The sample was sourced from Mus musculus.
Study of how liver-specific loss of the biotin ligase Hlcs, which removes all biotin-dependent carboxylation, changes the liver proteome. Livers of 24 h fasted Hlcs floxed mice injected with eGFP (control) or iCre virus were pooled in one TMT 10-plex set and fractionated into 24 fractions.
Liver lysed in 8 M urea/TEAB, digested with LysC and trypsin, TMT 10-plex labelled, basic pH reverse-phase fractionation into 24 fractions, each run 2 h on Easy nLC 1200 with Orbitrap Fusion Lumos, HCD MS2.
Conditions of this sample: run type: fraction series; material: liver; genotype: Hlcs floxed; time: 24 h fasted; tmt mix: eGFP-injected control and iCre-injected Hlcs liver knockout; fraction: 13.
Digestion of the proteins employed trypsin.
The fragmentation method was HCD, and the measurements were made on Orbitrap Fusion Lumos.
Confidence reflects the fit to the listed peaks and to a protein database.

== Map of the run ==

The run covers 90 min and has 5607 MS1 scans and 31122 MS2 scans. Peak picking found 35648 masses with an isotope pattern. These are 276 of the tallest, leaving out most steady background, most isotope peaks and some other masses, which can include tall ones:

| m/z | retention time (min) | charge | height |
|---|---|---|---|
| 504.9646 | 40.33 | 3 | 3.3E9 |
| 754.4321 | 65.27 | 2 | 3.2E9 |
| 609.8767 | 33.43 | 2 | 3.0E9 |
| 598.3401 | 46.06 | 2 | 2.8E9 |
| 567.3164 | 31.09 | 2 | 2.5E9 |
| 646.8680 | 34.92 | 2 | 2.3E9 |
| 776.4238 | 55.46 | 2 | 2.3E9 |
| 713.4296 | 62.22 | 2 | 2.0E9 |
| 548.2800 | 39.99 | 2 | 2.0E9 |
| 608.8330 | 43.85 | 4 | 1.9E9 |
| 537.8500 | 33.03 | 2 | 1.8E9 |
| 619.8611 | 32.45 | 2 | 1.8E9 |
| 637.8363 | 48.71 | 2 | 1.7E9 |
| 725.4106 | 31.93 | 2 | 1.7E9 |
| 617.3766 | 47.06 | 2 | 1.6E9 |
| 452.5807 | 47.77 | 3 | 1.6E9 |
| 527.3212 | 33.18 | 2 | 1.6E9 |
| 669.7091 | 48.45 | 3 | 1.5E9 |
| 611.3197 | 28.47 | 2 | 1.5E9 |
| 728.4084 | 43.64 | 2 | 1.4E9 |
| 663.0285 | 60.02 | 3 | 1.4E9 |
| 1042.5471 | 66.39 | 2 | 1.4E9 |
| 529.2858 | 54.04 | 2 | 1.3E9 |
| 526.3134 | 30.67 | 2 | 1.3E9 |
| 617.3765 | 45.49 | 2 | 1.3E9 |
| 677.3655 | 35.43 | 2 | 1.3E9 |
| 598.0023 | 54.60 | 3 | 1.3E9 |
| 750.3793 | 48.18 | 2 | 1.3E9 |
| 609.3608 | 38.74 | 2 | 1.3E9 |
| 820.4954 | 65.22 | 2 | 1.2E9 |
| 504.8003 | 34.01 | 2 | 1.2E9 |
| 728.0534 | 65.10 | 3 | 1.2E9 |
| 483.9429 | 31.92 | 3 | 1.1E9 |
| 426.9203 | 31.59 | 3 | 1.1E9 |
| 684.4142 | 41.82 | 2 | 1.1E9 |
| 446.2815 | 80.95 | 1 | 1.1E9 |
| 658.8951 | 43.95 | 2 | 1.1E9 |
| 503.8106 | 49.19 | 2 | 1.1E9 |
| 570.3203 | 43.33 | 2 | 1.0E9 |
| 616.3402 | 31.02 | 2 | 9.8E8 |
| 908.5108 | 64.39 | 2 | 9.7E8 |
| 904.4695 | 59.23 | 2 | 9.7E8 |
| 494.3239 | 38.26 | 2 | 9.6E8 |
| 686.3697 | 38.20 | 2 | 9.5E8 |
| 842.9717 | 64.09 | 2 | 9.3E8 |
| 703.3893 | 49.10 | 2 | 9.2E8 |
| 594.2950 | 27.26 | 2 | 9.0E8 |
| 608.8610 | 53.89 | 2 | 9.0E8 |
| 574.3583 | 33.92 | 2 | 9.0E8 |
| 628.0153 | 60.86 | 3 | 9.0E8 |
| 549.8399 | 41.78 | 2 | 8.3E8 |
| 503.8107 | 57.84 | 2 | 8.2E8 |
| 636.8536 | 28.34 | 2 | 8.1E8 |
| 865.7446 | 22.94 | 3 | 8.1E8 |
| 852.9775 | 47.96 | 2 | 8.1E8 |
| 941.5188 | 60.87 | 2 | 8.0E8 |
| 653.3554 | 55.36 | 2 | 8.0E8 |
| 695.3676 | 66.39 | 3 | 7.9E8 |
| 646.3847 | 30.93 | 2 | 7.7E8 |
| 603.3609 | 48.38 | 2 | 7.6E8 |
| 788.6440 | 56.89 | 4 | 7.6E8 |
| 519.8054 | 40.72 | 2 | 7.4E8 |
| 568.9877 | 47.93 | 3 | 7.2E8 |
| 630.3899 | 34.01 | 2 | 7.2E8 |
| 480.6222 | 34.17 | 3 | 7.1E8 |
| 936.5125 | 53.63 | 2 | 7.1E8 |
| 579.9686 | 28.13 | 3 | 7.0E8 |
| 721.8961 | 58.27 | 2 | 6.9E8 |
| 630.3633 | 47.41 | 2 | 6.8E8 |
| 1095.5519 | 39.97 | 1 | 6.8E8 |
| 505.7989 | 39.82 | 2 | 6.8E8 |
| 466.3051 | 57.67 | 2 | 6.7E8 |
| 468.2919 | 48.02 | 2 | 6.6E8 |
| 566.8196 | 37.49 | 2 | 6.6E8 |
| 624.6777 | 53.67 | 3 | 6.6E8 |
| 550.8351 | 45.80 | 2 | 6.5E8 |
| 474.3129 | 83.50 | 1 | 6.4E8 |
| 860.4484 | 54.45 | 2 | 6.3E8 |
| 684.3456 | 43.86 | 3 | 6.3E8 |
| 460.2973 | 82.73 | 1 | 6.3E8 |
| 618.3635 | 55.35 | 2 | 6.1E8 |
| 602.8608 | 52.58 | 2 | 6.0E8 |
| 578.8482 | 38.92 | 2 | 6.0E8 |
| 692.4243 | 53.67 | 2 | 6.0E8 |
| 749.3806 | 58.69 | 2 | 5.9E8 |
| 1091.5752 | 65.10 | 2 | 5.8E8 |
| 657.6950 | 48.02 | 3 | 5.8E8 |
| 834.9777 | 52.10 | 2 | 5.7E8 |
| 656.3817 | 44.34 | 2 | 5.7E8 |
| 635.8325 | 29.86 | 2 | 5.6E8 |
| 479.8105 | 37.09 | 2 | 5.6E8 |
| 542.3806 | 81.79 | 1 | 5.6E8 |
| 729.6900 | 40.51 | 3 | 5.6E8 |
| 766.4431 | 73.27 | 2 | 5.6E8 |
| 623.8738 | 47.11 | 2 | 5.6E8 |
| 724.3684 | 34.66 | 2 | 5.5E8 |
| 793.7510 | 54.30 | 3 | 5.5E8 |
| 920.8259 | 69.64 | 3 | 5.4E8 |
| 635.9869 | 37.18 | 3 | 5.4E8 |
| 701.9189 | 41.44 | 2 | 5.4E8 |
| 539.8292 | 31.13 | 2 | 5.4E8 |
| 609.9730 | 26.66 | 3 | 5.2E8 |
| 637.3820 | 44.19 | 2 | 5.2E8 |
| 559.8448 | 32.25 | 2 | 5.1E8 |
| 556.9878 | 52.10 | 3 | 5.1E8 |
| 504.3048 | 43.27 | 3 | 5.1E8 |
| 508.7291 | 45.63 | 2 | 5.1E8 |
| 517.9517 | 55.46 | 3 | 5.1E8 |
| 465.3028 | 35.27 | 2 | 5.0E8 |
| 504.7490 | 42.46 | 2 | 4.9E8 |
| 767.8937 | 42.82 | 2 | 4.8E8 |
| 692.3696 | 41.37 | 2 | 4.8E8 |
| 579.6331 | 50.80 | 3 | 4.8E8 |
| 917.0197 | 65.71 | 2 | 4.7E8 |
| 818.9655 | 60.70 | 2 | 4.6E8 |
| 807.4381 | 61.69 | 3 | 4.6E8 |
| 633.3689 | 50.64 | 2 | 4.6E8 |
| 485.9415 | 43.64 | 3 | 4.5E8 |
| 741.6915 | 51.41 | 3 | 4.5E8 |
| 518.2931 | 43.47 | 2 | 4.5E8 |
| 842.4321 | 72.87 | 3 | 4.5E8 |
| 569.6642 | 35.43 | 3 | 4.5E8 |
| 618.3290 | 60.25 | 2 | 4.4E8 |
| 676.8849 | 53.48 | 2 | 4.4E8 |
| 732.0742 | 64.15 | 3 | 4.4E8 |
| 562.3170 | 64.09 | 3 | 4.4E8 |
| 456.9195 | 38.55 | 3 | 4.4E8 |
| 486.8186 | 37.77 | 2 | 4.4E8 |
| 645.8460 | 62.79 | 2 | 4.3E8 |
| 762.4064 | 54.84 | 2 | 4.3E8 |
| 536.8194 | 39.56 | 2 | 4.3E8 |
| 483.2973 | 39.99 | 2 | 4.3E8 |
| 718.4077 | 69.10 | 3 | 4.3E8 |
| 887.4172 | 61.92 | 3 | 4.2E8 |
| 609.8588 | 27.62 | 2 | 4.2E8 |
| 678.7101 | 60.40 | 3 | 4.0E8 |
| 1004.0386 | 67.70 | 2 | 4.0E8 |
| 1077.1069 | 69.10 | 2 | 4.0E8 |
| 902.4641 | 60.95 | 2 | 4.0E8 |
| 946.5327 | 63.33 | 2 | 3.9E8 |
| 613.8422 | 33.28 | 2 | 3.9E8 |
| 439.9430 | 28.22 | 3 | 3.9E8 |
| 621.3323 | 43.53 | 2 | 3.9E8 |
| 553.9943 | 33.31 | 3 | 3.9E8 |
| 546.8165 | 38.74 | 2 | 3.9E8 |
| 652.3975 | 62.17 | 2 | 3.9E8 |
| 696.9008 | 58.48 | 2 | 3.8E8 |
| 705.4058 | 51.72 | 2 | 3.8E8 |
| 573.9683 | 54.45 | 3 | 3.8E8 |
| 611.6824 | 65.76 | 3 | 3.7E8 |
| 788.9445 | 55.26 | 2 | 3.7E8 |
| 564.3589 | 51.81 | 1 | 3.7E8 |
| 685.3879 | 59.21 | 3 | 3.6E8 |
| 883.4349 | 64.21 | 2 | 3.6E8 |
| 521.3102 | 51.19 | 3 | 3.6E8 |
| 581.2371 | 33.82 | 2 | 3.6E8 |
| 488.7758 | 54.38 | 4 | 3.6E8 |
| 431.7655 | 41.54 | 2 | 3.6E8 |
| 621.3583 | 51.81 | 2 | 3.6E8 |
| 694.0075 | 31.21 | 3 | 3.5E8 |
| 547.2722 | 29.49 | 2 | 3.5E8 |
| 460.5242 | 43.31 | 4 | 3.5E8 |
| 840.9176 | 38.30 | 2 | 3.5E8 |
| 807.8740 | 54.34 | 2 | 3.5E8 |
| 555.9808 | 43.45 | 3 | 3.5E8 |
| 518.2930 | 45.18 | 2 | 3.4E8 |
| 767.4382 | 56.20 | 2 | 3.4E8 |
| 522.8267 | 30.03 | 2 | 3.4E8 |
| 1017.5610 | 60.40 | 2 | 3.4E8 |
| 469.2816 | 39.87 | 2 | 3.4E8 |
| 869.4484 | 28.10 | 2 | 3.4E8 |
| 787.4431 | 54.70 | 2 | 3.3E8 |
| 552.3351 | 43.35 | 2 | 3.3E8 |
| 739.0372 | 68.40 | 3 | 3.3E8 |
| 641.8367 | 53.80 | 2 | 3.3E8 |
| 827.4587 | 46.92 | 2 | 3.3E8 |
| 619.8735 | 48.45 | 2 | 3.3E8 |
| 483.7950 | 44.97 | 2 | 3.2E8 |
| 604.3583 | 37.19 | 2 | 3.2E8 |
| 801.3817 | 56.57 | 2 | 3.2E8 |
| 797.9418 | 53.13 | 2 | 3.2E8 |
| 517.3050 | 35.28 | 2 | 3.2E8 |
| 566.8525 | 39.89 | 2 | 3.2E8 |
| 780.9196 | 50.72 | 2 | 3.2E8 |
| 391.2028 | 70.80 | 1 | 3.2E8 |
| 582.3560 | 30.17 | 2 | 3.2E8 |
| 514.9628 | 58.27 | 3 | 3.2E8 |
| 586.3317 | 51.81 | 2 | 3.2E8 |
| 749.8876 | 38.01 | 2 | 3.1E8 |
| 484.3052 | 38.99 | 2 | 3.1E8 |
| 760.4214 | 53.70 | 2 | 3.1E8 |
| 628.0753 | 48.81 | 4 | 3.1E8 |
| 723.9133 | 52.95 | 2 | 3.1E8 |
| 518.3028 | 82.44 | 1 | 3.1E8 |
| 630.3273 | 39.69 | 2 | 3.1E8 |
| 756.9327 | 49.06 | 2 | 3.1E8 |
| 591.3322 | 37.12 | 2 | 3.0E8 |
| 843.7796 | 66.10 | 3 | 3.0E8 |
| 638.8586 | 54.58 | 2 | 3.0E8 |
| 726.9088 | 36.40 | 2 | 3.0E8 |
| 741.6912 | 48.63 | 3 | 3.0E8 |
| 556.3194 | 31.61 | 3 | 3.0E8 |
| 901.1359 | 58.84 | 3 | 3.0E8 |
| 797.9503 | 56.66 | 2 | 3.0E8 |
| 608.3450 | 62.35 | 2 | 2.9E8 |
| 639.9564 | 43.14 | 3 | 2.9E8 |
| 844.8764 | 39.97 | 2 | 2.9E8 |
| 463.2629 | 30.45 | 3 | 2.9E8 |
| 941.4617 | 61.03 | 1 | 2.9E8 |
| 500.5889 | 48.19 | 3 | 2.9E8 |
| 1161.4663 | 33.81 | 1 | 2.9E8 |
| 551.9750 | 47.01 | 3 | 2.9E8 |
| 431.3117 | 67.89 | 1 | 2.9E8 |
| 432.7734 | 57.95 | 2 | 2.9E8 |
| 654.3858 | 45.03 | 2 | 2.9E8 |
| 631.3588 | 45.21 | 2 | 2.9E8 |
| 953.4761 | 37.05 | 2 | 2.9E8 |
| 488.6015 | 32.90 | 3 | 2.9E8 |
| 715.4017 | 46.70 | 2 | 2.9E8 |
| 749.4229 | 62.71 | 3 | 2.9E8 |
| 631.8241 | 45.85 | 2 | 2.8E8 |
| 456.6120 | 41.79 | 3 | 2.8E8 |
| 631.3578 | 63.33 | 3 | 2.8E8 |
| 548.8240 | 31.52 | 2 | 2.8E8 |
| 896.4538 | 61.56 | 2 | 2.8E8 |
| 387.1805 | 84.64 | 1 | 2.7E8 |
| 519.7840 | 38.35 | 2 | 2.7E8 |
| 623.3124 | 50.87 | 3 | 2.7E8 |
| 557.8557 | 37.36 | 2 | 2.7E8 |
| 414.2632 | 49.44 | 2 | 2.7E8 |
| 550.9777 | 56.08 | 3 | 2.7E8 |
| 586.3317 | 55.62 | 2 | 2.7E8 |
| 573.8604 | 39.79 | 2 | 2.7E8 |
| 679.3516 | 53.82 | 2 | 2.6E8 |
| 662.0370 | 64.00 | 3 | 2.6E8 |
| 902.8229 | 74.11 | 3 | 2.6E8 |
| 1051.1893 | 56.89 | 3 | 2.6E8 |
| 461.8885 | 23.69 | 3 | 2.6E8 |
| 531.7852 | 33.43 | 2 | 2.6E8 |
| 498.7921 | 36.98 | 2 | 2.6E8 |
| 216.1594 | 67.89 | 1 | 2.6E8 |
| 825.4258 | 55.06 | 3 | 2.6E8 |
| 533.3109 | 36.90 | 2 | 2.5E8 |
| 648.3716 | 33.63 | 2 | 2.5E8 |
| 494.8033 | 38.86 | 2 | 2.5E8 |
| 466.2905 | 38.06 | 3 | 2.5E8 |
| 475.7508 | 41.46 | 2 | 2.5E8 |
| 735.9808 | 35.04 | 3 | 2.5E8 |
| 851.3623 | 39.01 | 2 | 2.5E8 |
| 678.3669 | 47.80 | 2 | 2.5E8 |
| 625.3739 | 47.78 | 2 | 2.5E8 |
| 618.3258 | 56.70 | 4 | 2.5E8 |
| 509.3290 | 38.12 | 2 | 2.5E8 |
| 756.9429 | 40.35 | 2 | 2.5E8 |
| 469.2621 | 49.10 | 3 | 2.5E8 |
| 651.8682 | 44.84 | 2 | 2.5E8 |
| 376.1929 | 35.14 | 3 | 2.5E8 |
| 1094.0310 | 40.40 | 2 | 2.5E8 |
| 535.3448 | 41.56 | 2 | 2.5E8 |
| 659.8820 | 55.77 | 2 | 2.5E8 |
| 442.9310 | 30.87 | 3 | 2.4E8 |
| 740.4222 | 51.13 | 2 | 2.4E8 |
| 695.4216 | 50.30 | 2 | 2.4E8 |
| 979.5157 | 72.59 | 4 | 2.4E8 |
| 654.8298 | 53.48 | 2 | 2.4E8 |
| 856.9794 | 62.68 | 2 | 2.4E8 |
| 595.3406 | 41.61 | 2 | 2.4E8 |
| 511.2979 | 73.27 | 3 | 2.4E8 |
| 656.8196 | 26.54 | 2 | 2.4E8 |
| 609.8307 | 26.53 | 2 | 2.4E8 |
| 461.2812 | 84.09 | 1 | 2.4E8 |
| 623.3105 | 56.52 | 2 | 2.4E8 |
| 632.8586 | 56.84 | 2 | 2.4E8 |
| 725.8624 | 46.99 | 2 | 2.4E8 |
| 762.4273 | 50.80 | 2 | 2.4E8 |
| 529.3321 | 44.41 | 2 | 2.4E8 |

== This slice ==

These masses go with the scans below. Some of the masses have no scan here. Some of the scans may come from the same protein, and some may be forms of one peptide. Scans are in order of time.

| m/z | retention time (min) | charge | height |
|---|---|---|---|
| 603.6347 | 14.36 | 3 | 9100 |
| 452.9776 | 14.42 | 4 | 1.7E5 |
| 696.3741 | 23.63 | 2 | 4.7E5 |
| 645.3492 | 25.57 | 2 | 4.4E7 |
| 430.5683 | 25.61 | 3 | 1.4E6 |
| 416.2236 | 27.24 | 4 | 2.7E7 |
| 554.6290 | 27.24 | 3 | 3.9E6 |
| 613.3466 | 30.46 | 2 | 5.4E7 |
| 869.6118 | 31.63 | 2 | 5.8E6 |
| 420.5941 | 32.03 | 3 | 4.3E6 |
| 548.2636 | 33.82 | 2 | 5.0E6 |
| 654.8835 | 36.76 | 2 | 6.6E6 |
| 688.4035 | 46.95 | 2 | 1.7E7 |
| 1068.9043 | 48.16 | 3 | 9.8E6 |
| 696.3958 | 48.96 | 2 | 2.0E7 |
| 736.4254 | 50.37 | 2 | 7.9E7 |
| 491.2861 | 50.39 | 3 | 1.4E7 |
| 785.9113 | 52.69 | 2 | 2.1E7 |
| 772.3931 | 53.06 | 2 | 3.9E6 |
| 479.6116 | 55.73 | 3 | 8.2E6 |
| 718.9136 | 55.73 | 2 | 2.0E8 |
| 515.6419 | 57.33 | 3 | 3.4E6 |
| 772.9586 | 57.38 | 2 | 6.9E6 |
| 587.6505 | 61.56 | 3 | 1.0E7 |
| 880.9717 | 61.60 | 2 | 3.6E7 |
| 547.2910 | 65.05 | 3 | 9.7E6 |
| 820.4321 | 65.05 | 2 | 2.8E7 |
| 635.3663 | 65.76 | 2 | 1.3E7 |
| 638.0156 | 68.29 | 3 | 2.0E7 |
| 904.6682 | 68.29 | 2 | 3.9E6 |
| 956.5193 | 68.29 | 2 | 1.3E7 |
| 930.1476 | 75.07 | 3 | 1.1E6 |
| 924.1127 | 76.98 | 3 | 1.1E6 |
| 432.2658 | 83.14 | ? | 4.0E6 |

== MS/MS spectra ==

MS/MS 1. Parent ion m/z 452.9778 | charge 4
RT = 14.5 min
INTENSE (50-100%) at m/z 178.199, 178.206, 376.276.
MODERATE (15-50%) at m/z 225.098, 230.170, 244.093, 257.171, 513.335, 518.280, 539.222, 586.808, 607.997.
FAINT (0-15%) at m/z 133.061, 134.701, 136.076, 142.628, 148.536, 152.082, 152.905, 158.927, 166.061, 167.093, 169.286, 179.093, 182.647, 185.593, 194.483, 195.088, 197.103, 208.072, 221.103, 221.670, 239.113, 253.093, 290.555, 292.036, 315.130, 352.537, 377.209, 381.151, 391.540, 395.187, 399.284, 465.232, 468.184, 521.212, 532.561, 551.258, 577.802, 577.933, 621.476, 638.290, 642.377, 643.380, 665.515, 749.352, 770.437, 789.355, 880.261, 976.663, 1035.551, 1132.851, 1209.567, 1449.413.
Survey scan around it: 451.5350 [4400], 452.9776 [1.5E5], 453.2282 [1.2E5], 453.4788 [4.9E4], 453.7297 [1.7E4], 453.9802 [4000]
Shortlist:
* SHDQAVHTYQEHK(+229.16) | 99%
Peak annotations:
376.28	y1
513.34	y2
257.17	y2 2+
642.38	y3
770.44	y4
225.10	b2
468.18	b4
539.22	b5
638.29	b6
377.21	y4-NH3 2+
521.21	b5-H2O
197.10	a2
315.13	internal DQA
381.15	internal HDQ
136.08	imm Y
230.17	intact tag

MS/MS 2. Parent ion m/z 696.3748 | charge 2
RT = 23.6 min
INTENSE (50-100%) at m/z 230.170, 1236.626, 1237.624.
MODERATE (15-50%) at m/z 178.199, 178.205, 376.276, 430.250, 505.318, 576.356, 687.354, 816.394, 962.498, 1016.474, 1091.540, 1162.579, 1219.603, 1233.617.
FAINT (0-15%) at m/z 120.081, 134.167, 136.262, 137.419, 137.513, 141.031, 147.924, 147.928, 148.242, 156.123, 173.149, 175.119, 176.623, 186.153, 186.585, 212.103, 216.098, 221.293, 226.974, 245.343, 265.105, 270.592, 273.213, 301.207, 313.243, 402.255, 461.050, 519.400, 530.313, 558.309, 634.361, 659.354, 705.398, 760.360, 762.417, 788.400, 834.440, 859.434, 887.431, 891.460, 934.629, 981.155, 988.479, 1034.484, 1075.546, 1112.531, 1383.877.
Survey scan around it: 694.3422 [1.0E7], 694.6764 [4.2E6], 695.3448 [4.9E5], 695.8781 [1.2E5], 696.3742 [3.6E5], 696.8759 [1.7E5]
Shortlist:
* (+229.16)-AEQEEAEK(+229.16) | 99%
Peak annotations:
376.28	y1
505.32	y2
576.36	y3
705.40	y4
834.44	y5
962.50	y6
1091.54	y7
301.21	b1
430.25	b2
558.31	b3
687.35	b4
816.39	b5
887.43	b6
1016.47	b7
273.21	a1
402.26	a2
530.31	a3
659.35	a4
788.40	a5
859.43	a6
988.48	a7
230.17	intact tag

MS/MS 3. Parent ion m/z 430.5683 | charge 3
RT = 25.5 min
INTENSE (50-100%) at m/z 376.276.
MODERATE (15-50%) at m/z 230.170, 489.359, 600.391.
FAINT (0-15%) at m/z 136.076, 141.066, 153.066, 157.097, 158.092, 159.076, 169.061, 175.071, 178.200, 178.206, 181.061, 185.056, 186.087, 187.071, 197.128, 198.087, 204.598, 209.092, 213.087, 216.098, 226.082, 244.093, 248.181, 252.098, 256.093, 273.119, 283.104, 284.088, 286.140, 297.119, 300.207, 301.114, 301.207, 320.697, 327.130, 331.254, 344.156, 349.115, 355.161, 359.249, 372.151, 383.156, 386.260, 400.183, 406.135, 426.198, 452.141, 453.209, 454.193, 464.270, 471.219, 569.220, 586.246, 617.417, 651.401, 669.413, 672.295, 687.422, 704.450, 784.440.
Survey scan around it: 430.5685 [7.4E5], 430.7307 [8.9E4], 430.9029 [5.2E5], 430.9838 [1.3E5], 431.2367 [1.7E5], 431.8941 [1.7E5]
Shortlist:
* VGENADSQIK(+229.16) | 99%
Peak annotations:
376.28	y1
489.36	y2
617.42	y3
704.45	y4
157.10	b2
286.14	b3
400.18	b4
471.22	b5
586.25	b6
359.25	y1-NH3
600.39	y3-NH3
687.42	y4-NH3
383.16	b4-NH3
453.21	b5-H2O
454.19	b5-NH3
569.22	b6-NH3
158.09	internal NA-CO
159.08	internal GE-CO
169.06	internal GE-H2O
186.09	internal NA
187.07	internal GE
198.09	internal SQ-H2O
216.10	internal SQ
226.08	internal EN-H2O
244.09	internal EN
283.10	internal GEN-H2O
301.11	internal GEN
372.15	internal GENA
230.17	intact tag

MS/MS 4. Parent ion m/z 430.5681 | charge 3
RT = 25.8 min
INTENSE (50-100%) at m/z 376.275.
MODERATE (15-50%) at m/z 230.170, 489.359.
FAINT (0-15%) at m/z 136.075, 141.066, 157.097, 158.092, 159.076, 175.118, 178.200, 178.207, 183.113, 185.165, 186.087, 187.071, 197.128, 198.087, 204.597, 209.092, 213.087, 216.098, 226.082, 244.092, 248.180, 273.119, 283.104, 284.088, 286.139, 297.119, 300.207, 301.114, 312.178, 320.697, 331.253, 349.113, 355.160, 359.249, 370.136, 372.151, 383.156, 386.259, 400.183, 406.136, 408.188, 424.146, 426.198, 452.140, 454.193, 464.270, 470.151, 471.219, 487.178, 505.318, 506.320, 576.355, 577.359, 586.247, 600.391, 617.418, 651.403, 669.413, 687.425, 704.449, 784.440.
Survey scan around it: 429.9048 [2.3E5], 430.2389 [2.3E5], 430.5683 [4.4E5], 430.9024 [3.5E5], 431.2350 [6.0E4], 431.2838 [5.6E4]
Same precursor as scan 3 and at about the same time. Shared peaks include that scan's b3, b4, b5, b6, y1, y2, y3 and y4.
Shortlist:
* VGENADSQIK(+229.16) | 99%
Peak annotations:
376.28	y1
489.36	y2
617.42	y3
704.45	y4
157.10	b2
286.14	b3
400.18	b4
471.22	b5
586.25	b6
359.25	y1-NH3
600.39	y3-NH3
687.43	y4-NH3
383.16	b4-NH3
454.19	b5-NH3
158.09	internal NA-CO
159.08	internal GE-CO
186.09	internal NA
187.07	internal GE
198.09	internal SQ-H2O
216.10	internal SQ
226.08	internal EN-H2O
244.09	internal EN
283.10	internal GEN-H2O
301.11	internal GEN
372.15	internal GENA
230.17	intact tag

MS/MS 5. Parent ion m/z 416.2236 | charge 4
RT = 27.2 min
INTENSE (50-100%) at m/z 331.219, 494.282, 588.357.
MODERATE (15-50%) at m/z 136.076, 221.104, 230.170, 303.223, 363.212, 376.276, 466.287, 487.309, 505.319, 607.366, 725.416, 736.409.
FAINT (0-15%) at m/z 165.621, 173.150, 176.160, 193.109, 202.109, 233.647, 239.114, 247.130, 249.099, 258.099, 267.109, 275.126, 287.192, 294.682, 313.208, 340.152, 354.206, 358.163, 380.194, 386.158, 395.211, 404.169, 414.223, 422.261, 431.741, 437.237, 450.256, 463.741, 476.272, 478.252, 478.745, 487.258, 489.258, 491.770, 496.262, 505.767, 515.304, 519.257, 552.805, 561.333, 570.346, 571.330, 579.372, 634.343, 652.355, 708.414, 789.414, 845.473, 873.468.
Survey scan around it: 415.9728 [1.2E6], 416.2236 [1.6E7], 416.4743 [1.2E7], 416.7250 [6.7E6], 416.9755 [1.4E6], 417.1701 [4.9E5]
Shortlist:
* (+229.16)-TYLEHHM(+15.99)EK(+229.16) | 99%
Peak annotations:
376.28	y1
505.32	y2
652.36	y3
789.41	y4
395.21	y4 2+
463.74	y5 2+
331.22	b1
494.28	b2
607.37	b3
736.41	b4
873.47	b5
437.24	b5 2+
505.77	b6 2+
487.31	y2-H2O
588.36	y3-CH4SO
634.34	y3-H2O
725.42	y4-CH4SO
363.21	y4-CH4SO 2+
431.74	y5-CH4SO 2+
519.26	y6-H2O 2+
476.27	b2-H2O
303.22	a1
466.29	a2
579.37	a3
708.41	a4
845.47	a5
239.11	internal EH-CO
247.13	internal HH-CO
249.10	internal EH-H2O
267.11	internal EH
275.13	internal HH
380.19	internal LEH
386.16	internal EHH-H2O
404.17	internal EHH
136.08	imm Y
230.17	intact tag

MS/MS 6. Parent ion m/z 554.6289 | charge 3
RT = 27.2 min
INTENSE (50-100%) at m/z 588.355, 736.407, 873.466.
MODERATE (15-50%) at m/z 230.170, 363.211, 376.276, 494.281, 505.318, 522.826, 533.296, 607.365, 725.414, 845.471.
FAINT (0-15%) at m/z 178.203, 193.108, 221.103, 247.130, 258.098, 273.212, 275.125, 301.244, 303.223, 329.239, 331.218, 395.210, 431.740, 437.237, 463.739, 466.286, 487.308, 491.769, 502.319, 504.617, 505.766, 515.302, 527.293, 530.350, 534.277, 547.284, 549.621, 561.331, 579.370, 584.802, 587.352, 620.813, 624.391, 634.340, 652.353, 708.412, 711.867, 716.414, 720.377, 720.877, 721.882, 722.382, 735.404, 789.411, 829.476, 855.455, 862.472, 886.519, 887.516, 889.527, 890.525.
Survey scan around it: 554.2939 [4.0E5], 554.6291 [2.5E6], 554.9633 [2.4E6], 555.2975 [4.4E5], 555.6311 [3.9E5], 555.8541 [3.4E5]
Same neutral mass as scan 5, at another charge and at about the same time. The peaks in common include that scan's b5 2+, b6 2+, y1, y2, y3, y4, y4 2+ and y5 2+.
Shortlist:
* (+229.16)-TYLEHHM(+15.99)EK(+229.16) | 99%
Peak annotations:
376.28	y1
505.32	y2
652.35	y3
789.41	y4
395.21	y4 2+
463.74	y5 2+
584.80	y7 2+
331.22	b1
494.28	b2
607.37	b3
736.41	b4
873.47	b5
437.24	b5 2+
505.77	b6 2+
487.31	y2-H2O
588.36	y3-CH4SO
634.34	y3-H2O
725.41	y4-CH4SO
363.21	y4-CH4SO 2+
862.47	y5-CH4SO
431.74	y5-CH4SO 2+
855.46	b5-H2O
303.22	a1
466.29	a2
579.37	a3
708.41	a4
845.47	a5
533.30	precursor-CH4SO 3+
247.13	internal HH-CO
275.13	internal HH
230.17	intact tag

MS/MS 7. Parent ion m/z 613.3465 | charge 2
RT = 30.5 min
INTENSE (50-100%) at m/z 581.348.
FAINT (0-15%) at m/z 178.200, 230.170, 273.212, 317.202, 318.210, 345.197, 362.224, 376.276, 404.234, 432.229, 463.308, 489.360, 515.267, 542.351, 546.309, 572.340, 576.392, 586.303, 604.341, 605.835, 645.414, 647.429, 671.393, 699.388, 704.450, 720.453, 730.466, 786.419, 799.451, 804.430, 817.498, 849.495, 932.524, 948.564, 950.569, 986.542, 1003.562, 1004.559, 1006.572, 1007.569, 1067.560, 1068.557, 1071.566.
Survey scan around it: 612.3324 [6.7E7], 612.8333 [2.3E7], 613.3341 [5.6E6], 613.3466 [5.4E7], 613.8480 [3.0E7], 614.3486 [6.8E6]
Shortlist:
* (+229.16)-DSM(+15.99)ALSK(+229.16) | 90%
Peak annotations:
376.28	y1
463.31	y2
576.39	y3
647.43	y4
345.20	b1
432.23	b2
730.47	y5-CH4SO
817.50	y6-CH4SO
515.27	b3-CH4SO
586.30	b4-CH4SO
699.39	b5-CH4SO
786.42	b6-CH4SO
317.20	a1
404.23	a2
581.35	precursor-CH4SO 2+
604.34	precursor-H2O 2+
230.17	intact tag

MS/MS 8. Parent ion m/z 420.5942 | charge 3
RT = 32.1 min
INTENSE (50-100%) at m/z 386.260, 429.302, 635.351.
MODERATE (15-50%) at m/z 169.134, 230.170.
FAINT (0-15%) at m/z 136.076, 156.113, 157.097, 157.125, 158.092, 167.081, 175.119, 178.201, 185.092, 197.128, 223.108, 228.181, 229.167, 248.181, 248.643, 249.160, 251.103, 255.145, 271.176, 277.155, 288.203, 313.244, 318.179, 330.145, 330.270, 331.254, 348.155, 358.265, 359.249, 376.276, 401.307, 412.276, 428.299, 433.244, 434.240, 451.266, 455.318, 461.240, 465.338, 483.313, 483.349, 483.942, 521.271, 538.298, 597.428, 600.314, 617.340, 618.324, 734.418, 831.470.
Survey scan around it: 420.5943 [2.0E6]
Shortlist:
* AK(+229.16)PVPSYIR | 99%
Peak annotations:
175.12	y1
288.20	y2
451.27	y3
538.30	y4
635.35	y5
318.18	y5 2+
734.42	y6
831.47	y7
429.30	b2
158.09	y1-NH3
271.18	y2-NH3
434.24	y3-NH3
521.27	y4-NH3
617.34	y5-H2O
618.32	y5-NH3
412.28	b2-NH3
401.31	a2
157.10	internal PS-CO
167.08	internal PS-H2O
169.13	internal PV-CO
185.09	internal PS
197.13	internal PV
223.11	internal SY-CO
249.16	internal YI-CO
251.10	internal SY
277.16	internal YI
330.15	internal PSY-H2O
348.16	internal PSY
455.32	internal K(+229.16)P
461.24	internal PSYI
136.08	imm Y
230.17	intact tag

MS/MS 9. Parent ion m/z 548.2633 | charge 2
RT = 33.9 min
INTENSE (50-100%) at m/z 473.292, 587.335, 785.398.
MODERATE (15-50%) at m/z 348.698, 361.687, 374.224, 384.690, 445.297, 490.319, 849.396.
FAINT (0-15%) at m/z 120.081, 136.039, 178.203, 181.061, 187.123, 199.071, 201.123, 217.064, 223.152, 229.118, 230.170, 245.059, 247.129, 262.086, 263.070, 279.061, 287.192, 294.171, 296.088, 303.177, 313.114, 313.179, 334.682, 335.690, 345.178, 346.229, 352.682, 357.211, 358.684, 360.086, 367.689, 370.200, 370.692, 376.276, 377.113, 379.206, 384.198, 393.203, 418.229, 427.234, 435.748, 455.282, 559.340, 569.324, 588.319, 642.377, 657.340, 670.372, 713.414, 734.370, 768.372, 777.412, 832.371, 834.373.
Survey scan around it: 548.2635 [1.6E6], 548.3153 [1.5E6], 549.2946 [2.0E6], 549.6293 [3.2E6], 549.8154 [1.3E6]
Shortlist:
* (+229.16)-GSVNM(+15.99)DLD | 99%
Peak annotations:
247.13	y2
287.19	b1
374.22	b2
473.29	b3
587.34	b4
734.37	b5
849.40	b6
229.12	y2-H2O
455.28	b3-H2O
569.32	b4-H2O
670.37	b5-CH4SO
785.40	b6-CH4SO
832.37	b6-NH3
346.23	a2
445.30	a3
559.34	a4
377.11	internal NM(+15.99)D
230.17	intact tag

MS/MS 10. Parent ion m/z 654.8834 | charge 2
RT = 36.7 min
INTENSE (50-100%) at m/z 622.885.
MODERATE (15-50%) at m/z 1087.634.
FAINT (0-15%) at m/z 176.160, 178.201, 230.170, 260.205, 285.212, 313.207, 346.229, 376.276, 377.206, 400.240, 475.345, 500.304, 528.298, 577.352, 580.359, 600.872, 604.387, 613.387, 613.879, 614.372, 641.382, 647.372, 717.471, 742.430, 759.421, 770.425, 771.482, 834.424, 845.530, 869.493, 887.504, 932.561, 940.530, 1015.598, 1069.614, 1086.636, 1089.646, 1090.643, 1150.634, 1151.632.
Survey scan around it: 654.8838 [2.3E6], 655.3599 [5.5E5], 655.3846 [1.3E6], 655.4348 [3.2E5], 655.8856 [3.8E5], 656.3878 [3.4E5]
Shortlist:
* (+229.16)-M(+15.99)SQLEVK(+229.16) | 90%
Peak annotations:
376.28	y1
475.35	y2
604.39	y3
717.47	y4
845.53	y5
932.56	y6
377.21	b1
834.42	b5
400.24	b2-CH4SO
528.30	b3-CH4SO
641.38	b4-CH4SO
770.43	b5-CH4SO
869.49	b6-CH4SO
622.89	precursor-CH4SO 2+
230.17	intact tag

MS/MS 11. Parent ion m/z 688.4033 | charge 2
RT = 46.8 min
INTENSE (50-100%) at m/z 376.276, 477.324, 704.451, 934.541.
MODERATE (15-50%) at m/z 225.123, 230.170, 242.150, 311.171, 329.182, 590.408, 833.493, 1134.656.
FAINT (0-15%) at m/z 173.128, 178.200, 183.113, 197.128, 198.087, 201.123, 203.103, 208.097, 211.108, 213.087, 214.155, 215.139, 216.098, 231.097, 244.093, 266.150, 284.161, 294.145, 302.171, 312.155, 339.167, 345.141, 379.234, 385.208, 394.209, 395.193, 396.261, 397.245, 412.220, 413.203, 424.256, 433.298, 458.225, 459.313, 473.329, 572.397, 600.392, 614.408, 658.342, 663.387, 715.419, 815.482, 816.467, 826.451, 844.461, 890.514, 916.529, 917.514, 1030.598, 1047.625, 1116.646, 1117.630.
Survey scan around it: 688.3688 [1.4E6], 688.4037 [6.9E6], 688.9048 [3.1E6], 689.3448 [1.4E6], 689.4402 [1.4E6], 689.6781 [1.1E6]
Shortlist:
* LQSLTENLTK(+229.16) | 99%
Peak annotations:
376.28	y1
477.32	y2
590.41	y3
704.45	y4
833.49	y5
934.54	y6
1047.63	y7
1134.66	y8
242.15	b2
329.18	b3
459.31	y2-H2O
572.40	y3-H2O
815.48	y5-H2O
816.47	y5-NH3
916.53	y6-H2O
917.51	y6-NH3
1030.60	y7-NH3
1116.65	y8-H2O
1117.63	y8-NH3
225.12	b2-NH3
311.17	b3-H2O
312.16	b3-NH3
424.26	b4-H2O
214.16	a2
173.13	internal SL-CO
183.11	internal SL-H2O
197.13	internal LT-H2O
198.09	internal QS-H2O
201.12	internal SL
203.10	internal TE-CO
213.09	internal TE-H2O
215.14	internal LT
216.10	internal QS
231.10	internal TE
244.09	internal EN
284.16	internal SLT-H2O
302.17	internal SLT
345.14	internal TEN
458.23	internal LTEN
230.17	intact tag

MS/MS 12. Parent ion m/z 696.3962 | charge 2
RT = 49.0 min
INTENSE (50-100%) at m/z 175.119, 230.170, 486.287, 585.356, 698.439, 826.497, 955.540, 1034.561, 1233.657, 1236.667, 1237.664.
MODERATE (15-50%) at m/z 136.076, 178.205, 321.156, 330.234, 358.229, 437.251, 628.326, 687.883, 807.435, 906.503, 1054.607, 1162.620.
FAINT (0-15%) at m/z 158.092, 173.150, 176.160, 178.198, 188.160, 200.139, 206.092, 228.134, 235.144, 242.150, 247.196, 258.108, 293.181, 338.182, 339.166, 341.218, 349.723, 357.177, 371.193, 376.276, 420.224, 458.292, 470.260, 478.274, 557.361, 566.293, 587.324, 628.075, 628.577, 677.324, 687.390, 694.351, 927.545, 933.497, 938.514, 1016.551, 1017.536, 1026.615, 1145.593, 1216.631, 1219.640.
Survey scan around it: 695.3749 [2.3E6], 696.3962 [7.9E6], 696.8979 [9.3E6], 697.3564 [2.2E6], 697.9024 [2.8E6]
Shortlist:
* (+229.16)-QQVLQEVYR | 99%
Peak annotations:
175.12	y1
338.18	y2
437.25	y3
566.29	y4
694.35	y5
807.44	y6
906.50	y7
1034.56	y8
358.23	b1
486.29	b2
585.36	b3
698.44	b4
826.50	b5
955.54	b6
1054.61	b7
158.09	y1-NH3
321.16	y2-NH3
420.22	y3-NH3
677.32	y5-NH3
339.17	y5-NH3 2+
1016.55	y8-H2O
1017.54	y8-NH3
938.51	b6-NH3
330.23	a1
458.29	a2
557.36	a3
927.55	a6
1026.62	a7
687.39	precursor-H2O 2+
687.88	precursor-NH3 2+
200.14	internal QV-CO
228.13	internal QV
242.15	internal LQ
258.11	internal QE
341.22	internal QVL
357.18	internal QEV
371.19	internal LQE
470.26	internal VLQE
136.08	imm Y
230.17	intact tag

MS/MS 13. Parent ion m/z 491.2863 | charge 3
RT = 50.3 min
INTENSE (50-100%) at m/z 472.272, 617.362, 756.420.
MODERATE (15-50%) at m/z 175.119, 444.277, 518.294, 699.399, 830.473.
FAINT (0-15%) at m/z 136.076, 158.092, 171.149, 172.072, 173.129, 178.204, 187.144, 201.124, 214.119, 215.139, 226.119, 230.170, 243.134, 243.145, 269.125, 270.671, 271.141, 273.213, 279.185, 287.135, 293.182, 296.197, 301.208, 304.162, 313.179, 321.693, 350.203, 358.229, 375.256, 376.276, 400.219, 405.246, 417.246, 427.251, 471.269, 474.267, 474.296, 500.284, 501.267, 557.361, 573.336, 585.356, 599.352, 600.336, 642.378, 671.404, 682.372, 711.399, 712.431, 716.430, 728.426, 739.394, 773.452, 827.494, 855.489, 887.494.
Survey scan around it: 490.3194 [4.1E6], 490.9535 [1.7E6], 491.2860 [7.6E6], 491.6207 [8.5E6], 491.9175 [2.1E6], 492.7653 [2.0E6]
Shortlist:
* (+229.16)-AGNLGGGVVTIER | 99%
Peak annotations:
175.12	y1
304.16	y2
417.25	y3
518.29	y4
617.36	y5
716.43	y6
773.45	y7
830.47	y8
887.49	y9
301.21	b1
358.23	b2
472.27	b3
585.36	b4
642.38	b5
699.40	b6
756.42	b7
855.49	b8
158.09	y1-NH3
287.14	y2-NH3
400.22	y3-NH3
500.28	y4-H2O
501.27	y4-NH3
599.35	y5-H2O
600.34	y5-NH3
350.20	y6-NH3 2+
682.37	b6-NH3
739.39	b7-NH3
273.21	a1
444.28	a3
557.36	a4
671.40	a6
728.43	a7
827.49	a8
172.07	internal GN
173.13	internal VT-CO
187.14	internal TI-CO
201.12	internal VT
214.12	internal GGV
215.14	internal TI
243.13	internal IE
271.14	internal GGGV
230.17	intact tag

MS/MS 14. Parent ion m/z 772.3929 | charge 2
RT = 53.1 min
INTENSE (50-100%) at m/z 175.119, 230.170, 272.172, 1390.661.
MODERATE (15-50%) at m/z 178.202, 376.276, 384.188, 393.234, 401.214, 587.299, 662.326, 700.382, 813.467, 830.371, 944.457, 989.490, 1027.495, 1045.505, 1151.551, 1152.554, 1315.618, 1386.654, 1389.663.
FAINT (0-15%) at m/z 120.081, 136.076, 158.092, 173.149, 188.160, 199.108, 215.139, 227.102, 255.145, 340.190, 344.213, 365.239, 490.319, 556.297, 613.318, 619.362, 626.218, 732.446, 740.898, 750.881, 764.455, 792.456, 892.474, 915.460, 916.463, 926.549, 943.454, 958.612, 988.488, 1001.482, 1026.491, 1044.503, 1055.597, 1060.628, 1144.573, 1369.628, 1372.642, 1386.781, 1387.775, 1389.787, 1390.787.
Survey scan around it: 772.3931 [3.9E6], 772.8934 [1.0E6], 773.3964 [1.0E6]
Shortlist:
* (+229.16)-YYGC(+57.02)GLTVPER | 98%
Peak annotations:
175.12	y1
401.21	y3
988.49	y9
1151.55	y10
393.23	b1
556.30	b2
613.32	b3
830.37	b5
943.45	b6
1044.50	b7
158.09	y1-NH3
384.19	y3-NH3
1026.49	b7-H2O
365.24	a1
915.46	a6
136.08	imm Y
230.17	intact tag

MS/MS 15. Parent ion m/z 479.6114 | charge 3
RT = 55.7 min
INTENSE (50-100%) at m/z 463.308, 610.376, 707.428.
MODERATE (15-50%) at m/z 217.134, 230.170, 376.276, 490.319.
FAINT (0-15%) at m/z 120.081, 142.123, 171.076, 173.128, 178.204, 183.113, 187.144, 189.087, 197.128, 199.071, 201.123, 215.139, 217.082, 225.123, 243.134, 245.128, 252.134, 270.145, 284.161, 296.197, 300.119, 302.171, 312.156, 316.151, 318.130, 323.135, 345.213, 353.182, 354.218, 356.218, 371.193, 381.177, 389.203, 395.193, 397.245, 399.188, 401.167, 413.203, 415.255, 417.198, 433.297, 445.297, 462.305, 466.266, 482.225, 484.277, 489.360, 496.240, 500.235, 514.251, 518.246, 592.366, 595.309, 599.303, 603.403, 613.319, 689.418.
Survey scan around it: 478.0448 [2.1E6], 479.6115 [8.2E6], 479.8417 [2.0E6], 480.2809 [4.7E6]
Shortlist:
* ITVTSEVPFSK(+229.16) | 99%
Peak annotations:
376.28	y1
463.31	y2
610.38	y3
707.43	y4
354.22	y4 2+
215.14	b2
415.26	b4
445.30	y2-H2O
592.37	y3-H2O
689.42	y4-H2O
345.21	y4-H2O 2+
197.13	b2-H2O
296.20	b3-H2O
397.25	b4-H2O
484.28	b5-H2O
613.32	b6-H2O
187.14	a2
171.08	internal TS-H2O
173.13	internal TV-CO
183.11	internal TV-H2O
189.09	internal TS
199.07	internal SE-H2O
201.12	internal TV
217.08	internal SE
217.13	internal PF-CO
245.13	internal PF
284.16	internal TVT-H2O
300.12	internal TSE-H2O
302.17	internal TVT
316.15	internal SEV
318.13	internal TSE
389.20	internal TVTS
413.20	internal SEVP
417.20	internal VTSE
120.08	imm F
230.17	intact tag

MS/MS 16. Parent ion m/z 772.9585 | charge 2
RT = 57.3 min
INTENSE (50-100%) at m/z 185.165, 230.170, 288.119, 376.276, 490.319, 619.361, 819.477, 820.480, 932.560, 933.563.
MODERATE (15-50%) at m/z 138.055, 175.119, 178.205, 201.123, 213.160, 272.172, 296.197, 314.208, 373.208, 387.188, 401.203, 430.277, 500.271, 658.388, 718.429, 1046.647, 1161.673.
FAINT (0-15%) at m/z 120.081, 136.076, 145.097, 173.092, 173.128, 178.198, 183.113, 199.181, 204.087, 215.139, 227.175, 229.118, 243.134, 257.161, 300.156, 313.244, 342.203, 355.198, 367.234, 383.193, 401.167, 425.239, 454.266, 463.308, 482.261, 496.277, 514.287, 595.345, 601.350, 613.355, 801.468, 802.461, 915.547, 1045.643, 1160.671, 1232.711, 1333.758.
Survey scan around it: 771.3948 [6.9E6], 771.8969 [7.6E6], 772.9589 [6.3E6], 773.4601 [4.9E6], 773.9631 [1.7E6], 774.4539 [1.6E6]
Shortlist:
* LVTADIITVENK(+229.16) | 99%
Peak annotations:
376.28	y1
490.32	y2
619.36	y3
718.43	y4
819.48	y5
932.56	y6
1045.64	y7
1160.67	y8
213.16	b2
314.21	b3
500.27	b5
613.36	b6
601.35	y3-H2O
801.47	y5-H2O
296.20	b3-H2O
367.23	b4-H2O
482.26	b5-H2O
595.35	b6-H2O
185.17	a2
145.10	internal TA-CO
173.09	internal TA
173.13	internal VT-CO
183.11	internal VT-H2O
199.18	internal II-CO
201.12	internal VT
215.14	internal IT
227.18	internal II
229.12	internal DI
288.12	internal TAD
300.16	internal ADI
342.20	internal DII
387.19	internal VTAD
401.20	internal TADI
230.17	intact tag
820.48	y5 iso1

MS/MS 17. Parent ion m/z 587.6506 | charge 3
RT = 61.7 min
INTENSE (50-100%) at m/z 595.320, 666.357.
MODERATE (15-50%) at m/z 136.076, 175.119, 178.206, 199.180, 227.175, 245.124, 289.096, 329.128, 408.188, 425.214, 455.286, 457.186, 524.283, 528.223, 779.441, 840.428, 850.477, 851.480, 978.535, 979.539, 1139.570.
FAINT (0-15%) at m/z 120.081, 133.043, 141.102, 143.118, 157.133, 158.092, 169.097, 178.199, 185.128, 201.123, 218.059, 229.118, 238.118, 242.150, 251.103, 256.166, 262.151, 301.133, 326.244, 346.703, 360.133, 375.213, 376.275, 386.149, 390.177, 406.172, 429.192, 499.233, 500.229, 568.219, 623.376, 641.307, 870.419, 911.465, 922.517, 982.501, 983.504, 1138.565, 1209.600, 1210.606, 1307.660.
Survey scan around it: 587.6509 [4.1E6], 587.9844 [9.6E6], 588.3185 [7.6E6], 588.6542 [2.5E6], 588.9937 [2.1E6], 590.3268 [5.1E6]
Shortlist:
* ILVEPAC(+57.02)GAALAAVYSR | 99%
Peak annotations:
175.12	y1
262.15	y2
425.21	y3
524.28	y4
595.32	y5
666.36	y6
779.44	y7
850.48	y8
978.54	y10
1138.57	y11
1209.60	y12
227.18	b2
326.24	b3
455.29	b4
623.38	b6
840.43	b8
911.47	b9
982.50	b10
158.09	y1-NH3
245.12	y2-NH3
408.19	y3-NH3
199.18	a2
141.10	internal PA-CO
157.13	internal AL-CO
169.10	internal PA
185.13	internal AL
201.12	internal VE-CO
218.06	internal C(+57.02)G
229.12	internal VE
242.15	internal AAV
251.10	internal YS
256.17	internal AAL
289.10	internal AC(+57.02)G
329.13	internal PAC(+57.02)
360.13	internal AC(+57.02)GA
386.15	internal PAC(+57.02)G
457.19	internal PAC(+57.02)GA
528.22	internal PAC(+57.02)GAA
133.04	imm C(cam)
136.08	imm Y
851.48	y8 iso1
979.54	y10 iso1

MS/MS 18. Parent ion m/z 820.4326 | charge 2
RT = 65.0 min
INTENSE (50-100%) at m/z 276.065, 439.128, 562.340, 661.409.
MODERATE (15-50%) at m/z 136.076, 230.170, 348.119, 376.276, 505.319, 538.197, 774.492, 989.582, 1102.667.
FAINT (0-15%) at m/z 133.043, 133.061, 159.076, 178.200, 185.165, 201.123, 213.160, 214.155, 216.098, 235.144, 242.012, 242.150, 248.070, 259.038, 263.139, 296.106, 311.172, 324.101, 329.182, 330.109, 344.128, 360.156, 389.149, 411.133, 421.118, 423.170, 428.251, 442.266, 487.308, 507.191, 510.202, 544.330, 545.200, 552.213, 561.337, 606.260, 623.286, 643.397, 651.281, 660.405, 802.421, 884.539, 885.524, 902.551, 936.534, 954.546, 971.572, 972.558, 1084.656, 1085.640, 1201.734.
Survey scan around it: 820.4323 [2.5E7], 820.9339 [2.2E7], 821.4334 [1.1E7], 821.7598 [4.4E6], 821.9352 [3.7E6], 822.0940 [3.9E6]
Shortlist:
* DC(+57.02)YVLSQLVGEK(+229.16) | 99%
Peak annotations:
376.28	y1
505.32	y2
562.34	y3
661.41	y4
774.49	y5
902.55	y6
989.58	y7
1102.67	y8
1201.73	y9
276.07	b2
439.13	b3
538.20	b4
651.28	b5
487.31	y2-H2O
544.33	y3-H2O
643.40	y4-H2O
884.54	y6-H2O
885.52	y6-NH3
971.57	y7-H2O
972.56	y7-NH3
1084.66	y8-H2O
1085.64	y8-NH3
421.12	b3-H2O
248.07	a2
411.13	a3
510.20	a4
623.29	a5
185.17	internal VL-CO
201.12	internal LS
213.16	internal VL
214.16	internal QL-CO
216.10	internal SQ
235.14	internal YV-CO
242.15	internal QL
263.14	internal YV
296.11	internal C(+57.02)Y-CO
311.17	internal LSQ-H2O
324.10	internal C(+57.02)Y
329.18	internal LSQ
423.17	internal C(+57.02)YV
428.25	internal VLSQ
442.27	internal LSQL
133.04	imm C(cam)
136.08	imm Y
230.17	intact tag

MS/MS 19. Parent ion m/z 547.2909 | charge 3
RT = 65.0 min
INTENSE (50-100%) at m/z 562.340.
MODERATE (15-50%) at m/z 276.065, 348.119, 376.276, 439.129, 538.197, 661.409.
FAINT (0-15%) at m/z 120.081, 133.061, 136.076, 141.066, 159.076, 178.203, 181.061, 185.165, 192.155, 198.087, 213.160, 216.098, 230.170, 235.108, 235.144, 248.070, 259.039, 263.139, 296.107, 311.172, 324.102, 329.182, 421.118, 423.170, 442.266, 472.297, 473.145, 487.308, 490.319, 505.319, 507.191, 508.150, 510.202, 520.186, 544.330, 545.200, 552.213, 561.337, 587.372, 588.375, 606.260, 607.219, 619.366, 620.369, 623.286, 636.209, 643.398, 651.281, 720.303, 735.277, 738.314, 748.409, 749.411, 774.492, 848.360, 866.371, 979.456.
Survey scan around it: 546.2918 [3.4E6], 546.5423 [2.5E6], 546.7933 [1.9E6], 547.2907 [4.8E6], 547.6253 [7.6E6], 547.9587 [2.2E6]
The same neutral mass as scan 18, at another charge and at about the same time. The peaks in common include scan 18's b3, b4, b5, y1, y2, y3, y4 and y5.
Shortlist:
* DC(+57.02)YVLSQLVGEK(+229.16) | 99%
Peak annotations:
376.28	y1
505.32	y2
562.34	y3
661.41	y4
774.49	y5
276.07	b2
439.13	b3
538.20	b4
651.28	b5
738.31	b6
866.37	b7
979.46	b8
487.31	y2-H2O
544.33	y3-H2O
643.40	y4-H2O
421.12	b3-H2O
520.19	b4-H2O
720.30	b6-H2O
848.36	b7-H2O
248.07	a2
510.20	a4
623.29	a5
185.17	internal VL-CO
198.09	internal SQ-H2O
213.16	internal VL
216.10	internal SQ
235.14	internal YV-CO
263.14	internal YV
296.11	internal C(+57.02)Y-CO
311.17	internal LSQ-H2O
324.10	internal C(+57.02)Y
329.18	internal LSQ
423.17	internal C(+57.02)YV
442.27	internal LSQL
136.08	imm Y
230.17	intact tag

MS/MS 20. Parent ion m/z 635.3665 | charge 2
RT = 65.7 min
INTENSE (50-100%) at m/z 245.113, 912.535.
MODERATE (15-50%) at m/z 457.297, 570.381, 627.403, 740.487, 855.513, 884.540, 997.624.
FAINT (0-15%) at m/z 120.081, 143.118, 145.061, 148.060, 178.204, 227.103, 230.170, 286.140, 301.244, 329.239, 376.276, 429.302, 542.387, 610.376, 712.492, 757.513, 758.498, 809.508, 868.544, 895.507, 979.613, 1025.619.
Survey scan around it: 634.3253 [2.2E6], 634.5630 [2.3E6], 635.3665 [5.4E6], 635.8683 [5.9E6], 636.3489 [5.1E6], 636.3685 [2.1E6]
Shortlist:
* (+229.16)-VQLGLN(+0.98)GLPE | 99%
Peak annotations:
148.06	y1
245.11	y2
329.24	b1
457.30	b2
570.38	b3
627.40	b4
740.49	b5
855.51	b6
912.54	b7
1025.62	b8
227.10	y2-H2O
610.38	b4-NH3
895.51	b7-NH3
301.24	a1
429.30	a2
542.39	a3
712.49	a5
884.54	a7
997.62	a8
286.14	internal GLN(+0.98)
230.17	intact tag

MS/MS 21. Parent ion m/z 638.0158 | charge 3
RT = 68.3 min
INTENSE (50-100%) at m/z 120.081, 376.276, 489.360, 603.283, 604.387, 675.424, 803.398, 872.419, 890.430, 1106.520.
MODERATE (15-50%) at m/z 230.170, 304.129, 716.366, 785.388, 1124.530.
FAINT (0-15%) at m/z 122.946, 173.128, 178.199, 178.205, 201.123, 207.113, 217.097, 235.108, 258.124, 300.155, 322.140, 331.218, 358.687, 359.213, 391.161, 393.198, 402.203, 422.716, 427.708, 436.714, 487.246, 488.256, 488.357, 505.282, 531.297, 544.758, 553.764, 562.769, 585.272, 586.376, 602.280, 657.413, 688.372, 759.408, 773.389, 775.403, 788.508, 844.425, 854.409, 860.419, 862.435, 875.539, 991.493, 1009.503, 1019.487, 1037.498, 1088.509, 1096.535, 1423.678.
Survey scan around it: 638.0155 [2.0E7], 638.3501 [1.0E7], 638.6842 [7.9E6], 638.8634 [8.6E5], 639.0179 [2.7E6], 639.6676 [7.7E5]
Shortlist:
* (+229.16)-EEDLSSFSIADLK(+229.16) | 99%
Peak annotations:
376.28	y1
489.36	y2
604.39	y3
675.42	y4
788.51	y5
875.54	y6
359.21	b1
488.26	b2
603.28	b3
716.37	b4
803.40	b5
890.43	b6
1037.50	b7
1124.53	b8
1423.68	b11
586.38	y3-H2O
657.41	y4-H2O
585.27	b3-H2O
785.39	b5-H2O
872.42	b6-H2O
1019.49	b7-H2O
1106.52	b8-H2O
331.22	a1
688.37	a4
775.40	a5
862.44	a6
1009.50	a7
1096.54	a8
173.13	internal LS-CO
201.12	internal LS
207.11	internal SF-CO
217.10	internal SF-H2O
235.11	internal SF
300.16	internal IAD
304.13	internal SSF-H2O
322.14	internal SSF
120.08	imm F
230.17	intact tag

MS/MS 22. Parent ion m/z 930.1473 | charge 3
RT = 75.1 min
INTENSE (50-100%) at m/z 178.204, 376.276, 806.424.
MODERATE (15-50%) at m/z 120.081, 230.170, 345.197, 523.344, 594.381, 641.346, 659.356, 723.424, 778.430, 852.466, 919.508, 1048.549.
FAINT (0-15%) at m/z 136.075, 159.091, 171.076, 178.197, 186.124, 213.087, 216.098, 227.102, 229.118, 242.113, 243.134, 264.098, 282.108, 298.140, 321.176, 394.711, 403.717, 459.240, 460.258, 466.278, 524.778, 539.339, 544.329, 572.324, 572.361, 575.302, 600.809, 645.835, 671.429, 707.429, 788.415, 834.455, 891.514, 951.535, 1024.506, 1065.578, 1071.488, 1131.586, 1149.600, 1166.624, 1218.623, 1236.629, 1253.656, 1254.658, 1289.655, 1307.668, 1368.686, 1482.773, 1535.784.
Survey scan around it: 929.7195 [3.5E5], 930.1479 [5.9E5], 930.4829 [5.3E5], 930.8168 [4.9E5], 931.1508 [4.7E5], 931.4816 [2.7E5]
Shortlist:
* (+229.16)-N(+0.98)NLSFIETSALDSTNVEEAFK(+229.16) | 95%
Peak annotations:
376.28	y1
523.34	y2
594.38	y3
723.42	y4
852.47	y5
951.54	y6
1065.58	y7
1166.62	y8
1253.66	y9
1368.69	y10
345.20	b1
459.24	b2
572.32	b3
659.36	b4
806.42	b5
919.51	b6
1048.55	b7
1149.60	b8
1236.63	b9
1307.67	b10
1535.78	b12
834.46	y5-H2O
524.78	y7-NH3 2+
575.30	y8-NH3 2+
641.35	b4-H2O
788.42	b5-H2O
1131.59	b8-H2O
1218.62	b9-H2O
1289.66	b10-H2O
544.33	a3
778.43	a5
891.51	a6
216.10	internal TN
229.12	internal LD
243.13	internal IE
120.08	imm F
230.17	intact tag
1254.66	y9 iso1

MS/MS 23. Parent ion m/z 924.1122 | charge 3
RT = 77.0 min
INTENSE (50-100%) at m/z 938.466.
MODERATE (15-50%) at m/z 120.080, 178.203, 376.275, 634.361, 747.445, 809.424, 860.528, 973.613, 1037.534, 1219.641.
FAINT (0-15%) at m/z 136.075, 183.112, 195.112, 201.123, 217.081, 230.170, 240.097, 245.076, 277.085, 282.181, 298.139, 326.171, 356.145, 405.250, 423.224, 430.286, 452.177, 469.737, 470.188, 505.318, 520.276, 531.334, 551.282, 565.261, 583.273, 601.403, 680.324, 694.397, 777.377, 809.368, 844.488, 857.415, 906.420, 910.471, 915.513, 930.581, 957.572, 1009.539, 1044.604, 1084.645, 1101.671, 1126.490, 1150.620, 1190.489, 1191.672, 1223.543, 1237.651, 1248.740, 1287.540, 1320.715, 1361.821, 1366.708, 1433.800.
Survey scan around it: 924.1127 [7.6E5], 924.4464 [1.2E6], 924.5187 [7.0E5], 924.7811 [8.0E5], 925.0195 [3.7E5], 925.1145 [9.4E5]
Shortlist:
* (+229.16)-SLTYDEVISFVPPPLDQEEM(+15.99)ES | 90%
Peak annotations:
1190.49	y10
1287.54	y11
430.29	b2
531.33	b3
694.40	b4
809.42	b5
938.47	b6
1037.53	b7
1150.62	b8
1237.65	b9
217.08	y2-H2O
1126.49	y10-CH4SO
1223.54	y11-CH4SO
1219.64	b9-H2O
1366.71	b10-H2O
910.47	a6
1009.54	a7
183.11	internal IS-H2O
195.11	internal PP
201.12	internal IS
245.08	internal DE
277.09	internal EM(+15.99)
326.17	internal PLD
405.25	internal PPPL
423.22	internal PPLD
520.28	internal PPPLD
551.28	internal PPLDQ
583.27	internal PLDQE
680.32	internal PPLDQE
120.08	imm F
136.08	imm Y
230.17	intact tag

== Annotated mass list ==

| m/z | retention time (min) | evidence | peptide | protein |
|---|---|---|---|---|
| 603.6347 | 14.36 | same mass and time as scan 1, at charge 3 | SHDQAVHTYQEHK(+229.16) | Lta4h |
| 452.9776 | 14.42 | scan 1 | SHDQAVHTYQEHK(+229.16) | Lta4h |
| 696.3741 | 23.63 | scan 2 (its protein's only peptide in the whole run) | (+229.16)-AEQEEAEK(+229.16) | Rrs1 (rests on one peptide) |
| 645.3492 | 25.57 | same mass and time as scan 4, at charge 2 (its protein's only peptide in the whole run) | VGENADSQIK(+229.16) | H1-0 (rests on one peptide) |
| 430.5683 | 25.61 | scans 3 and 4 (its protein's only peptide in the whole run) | VGENADSQIK(+229.16) | H1-0 (rests on one peptide) |
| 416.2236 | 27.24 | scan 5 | (+229.16)-TYLEHHM(+15.99)EK(+229.16) | As3mt |
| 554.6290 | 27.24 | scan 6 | (+229.16)-TYLEHHM(+15.99)EK(+229.16) | As3mt |
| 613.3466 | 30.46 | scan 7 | (+229.16)-DSM(+15.99)ALSK(+229.16) | Sds |
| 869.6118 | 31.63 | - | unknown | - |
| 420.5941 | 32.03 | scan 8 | AK(+229.16)PVPSYIR | As3mt |
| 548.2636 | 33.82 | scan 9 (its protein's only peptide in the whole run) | (+229.16)-GSVNM(+15.99)DLD | Hsph1 (rests on one peptide) |
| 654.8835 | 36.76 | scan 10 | (+229.16)-M(+15.99)SQLEVK(+229.16) | Dsp |
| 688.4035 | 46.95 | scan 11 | LQSLTENLTK(+229.16) | Dsp |
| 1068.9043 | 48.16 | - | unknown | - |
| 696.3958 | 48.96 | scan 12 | (+229.16)-QQVLQEVYR | As3mt |
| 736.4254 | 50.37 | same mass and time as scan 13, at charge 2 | (+229.16)-AGNLGGGVVTIER | Rpl22 |
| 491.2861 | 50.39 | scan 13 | (+229.16)-AGNLGGGVVTIER | Rpl22 |
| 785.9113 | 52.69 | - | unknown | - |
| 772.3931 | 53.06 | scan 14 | (+229.16)-YYGC(+57.02)GLTVPER | As3mt |
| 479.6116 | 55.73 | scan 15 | ITVTSEVPFSK(+229.16) | Rpl22 |
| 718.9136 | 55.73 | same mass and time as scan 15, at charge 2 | ITVTSEVPFSK(+229.16) | Rpl22 |
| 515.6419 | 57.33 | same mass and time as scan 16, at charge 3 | LVTADIITVENK(+229.16) | As3mt |
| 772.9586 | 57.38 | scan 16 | LVTADIITVENK(+229.16) | As3mt |
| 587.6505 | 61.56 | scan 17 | ILVEPAC(+57.02)GAALAAVYSR | Sds |
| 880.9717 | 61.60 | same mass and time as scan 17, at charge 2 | ILVEPAC(+57.02)GAALAAVYSR | Sds |
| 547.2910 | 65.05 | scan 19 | DC(+57.02)YVLSQLVGEK(+229.16) | As3mt |
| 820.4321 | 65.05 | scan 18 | DC(+57.02)YVLSQLVGEK(+229.16) | As3mt |
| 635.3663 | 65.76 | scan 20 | (+229.16)-VQLGLN(+0.98)GLPE | Sds |
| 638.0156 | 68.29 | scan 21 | (+229.16)-EEDLSSFSIADLK(+229.16) | Lta4h |
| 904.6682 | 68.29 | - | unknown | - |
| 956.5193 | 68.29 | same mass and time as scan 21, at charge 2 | (+229.16)-EEDLSSFSIADLK(+229.16) | Lta4h |
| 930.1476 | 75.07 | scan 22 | (+229.16)-N(+0.98)NLSFIETSALDSTNVEEAFK(+229.16) | Rab11b |
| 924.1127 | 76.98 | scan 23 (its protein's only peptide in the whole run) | (+229.16)-SLTYDEVISFVPPPLDQEEM(+15.99)ES | Mapk14 (rests on one peptide) |
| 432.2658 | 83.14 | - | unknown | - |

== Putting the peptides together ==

- Scans 1 and 21: 2 peptides of Leukotriene A-4 hydrolase (Lta4h, P24527). These scans cover residues 481-493 and 581-593 of its 611 residues.
- Scans 5, 6, 8, 12, 14, 16, 18 and 19: 6 peptides of Arsenite methyltransferase (As3mt, Q91WU5). These scans cover residues 37-45, 59-69, 85-96, 114-122, 166-174 and 231-242 of its 376 residues.
- Scans 7, 17 and 20: 3 peptides of L-serine dehydratase/L-threonine deaminase (Sds, Q8VBT2). These scans cover residues 15-21, 264-280 and 318-327 of its 327 residues.
- Scans 10 and 11: 2 peptides of Desmoplakin (Dsp, E9Q557). These scans cover residues 328-334 and 1718-1727 of its 2883 residues.
- Scans 13 and 15: 2 peptides of Large ribosomal subunit protein eL22 (Rpl22, P67984). These scans cover residues 53-65 and 70-80 of its 128 residues.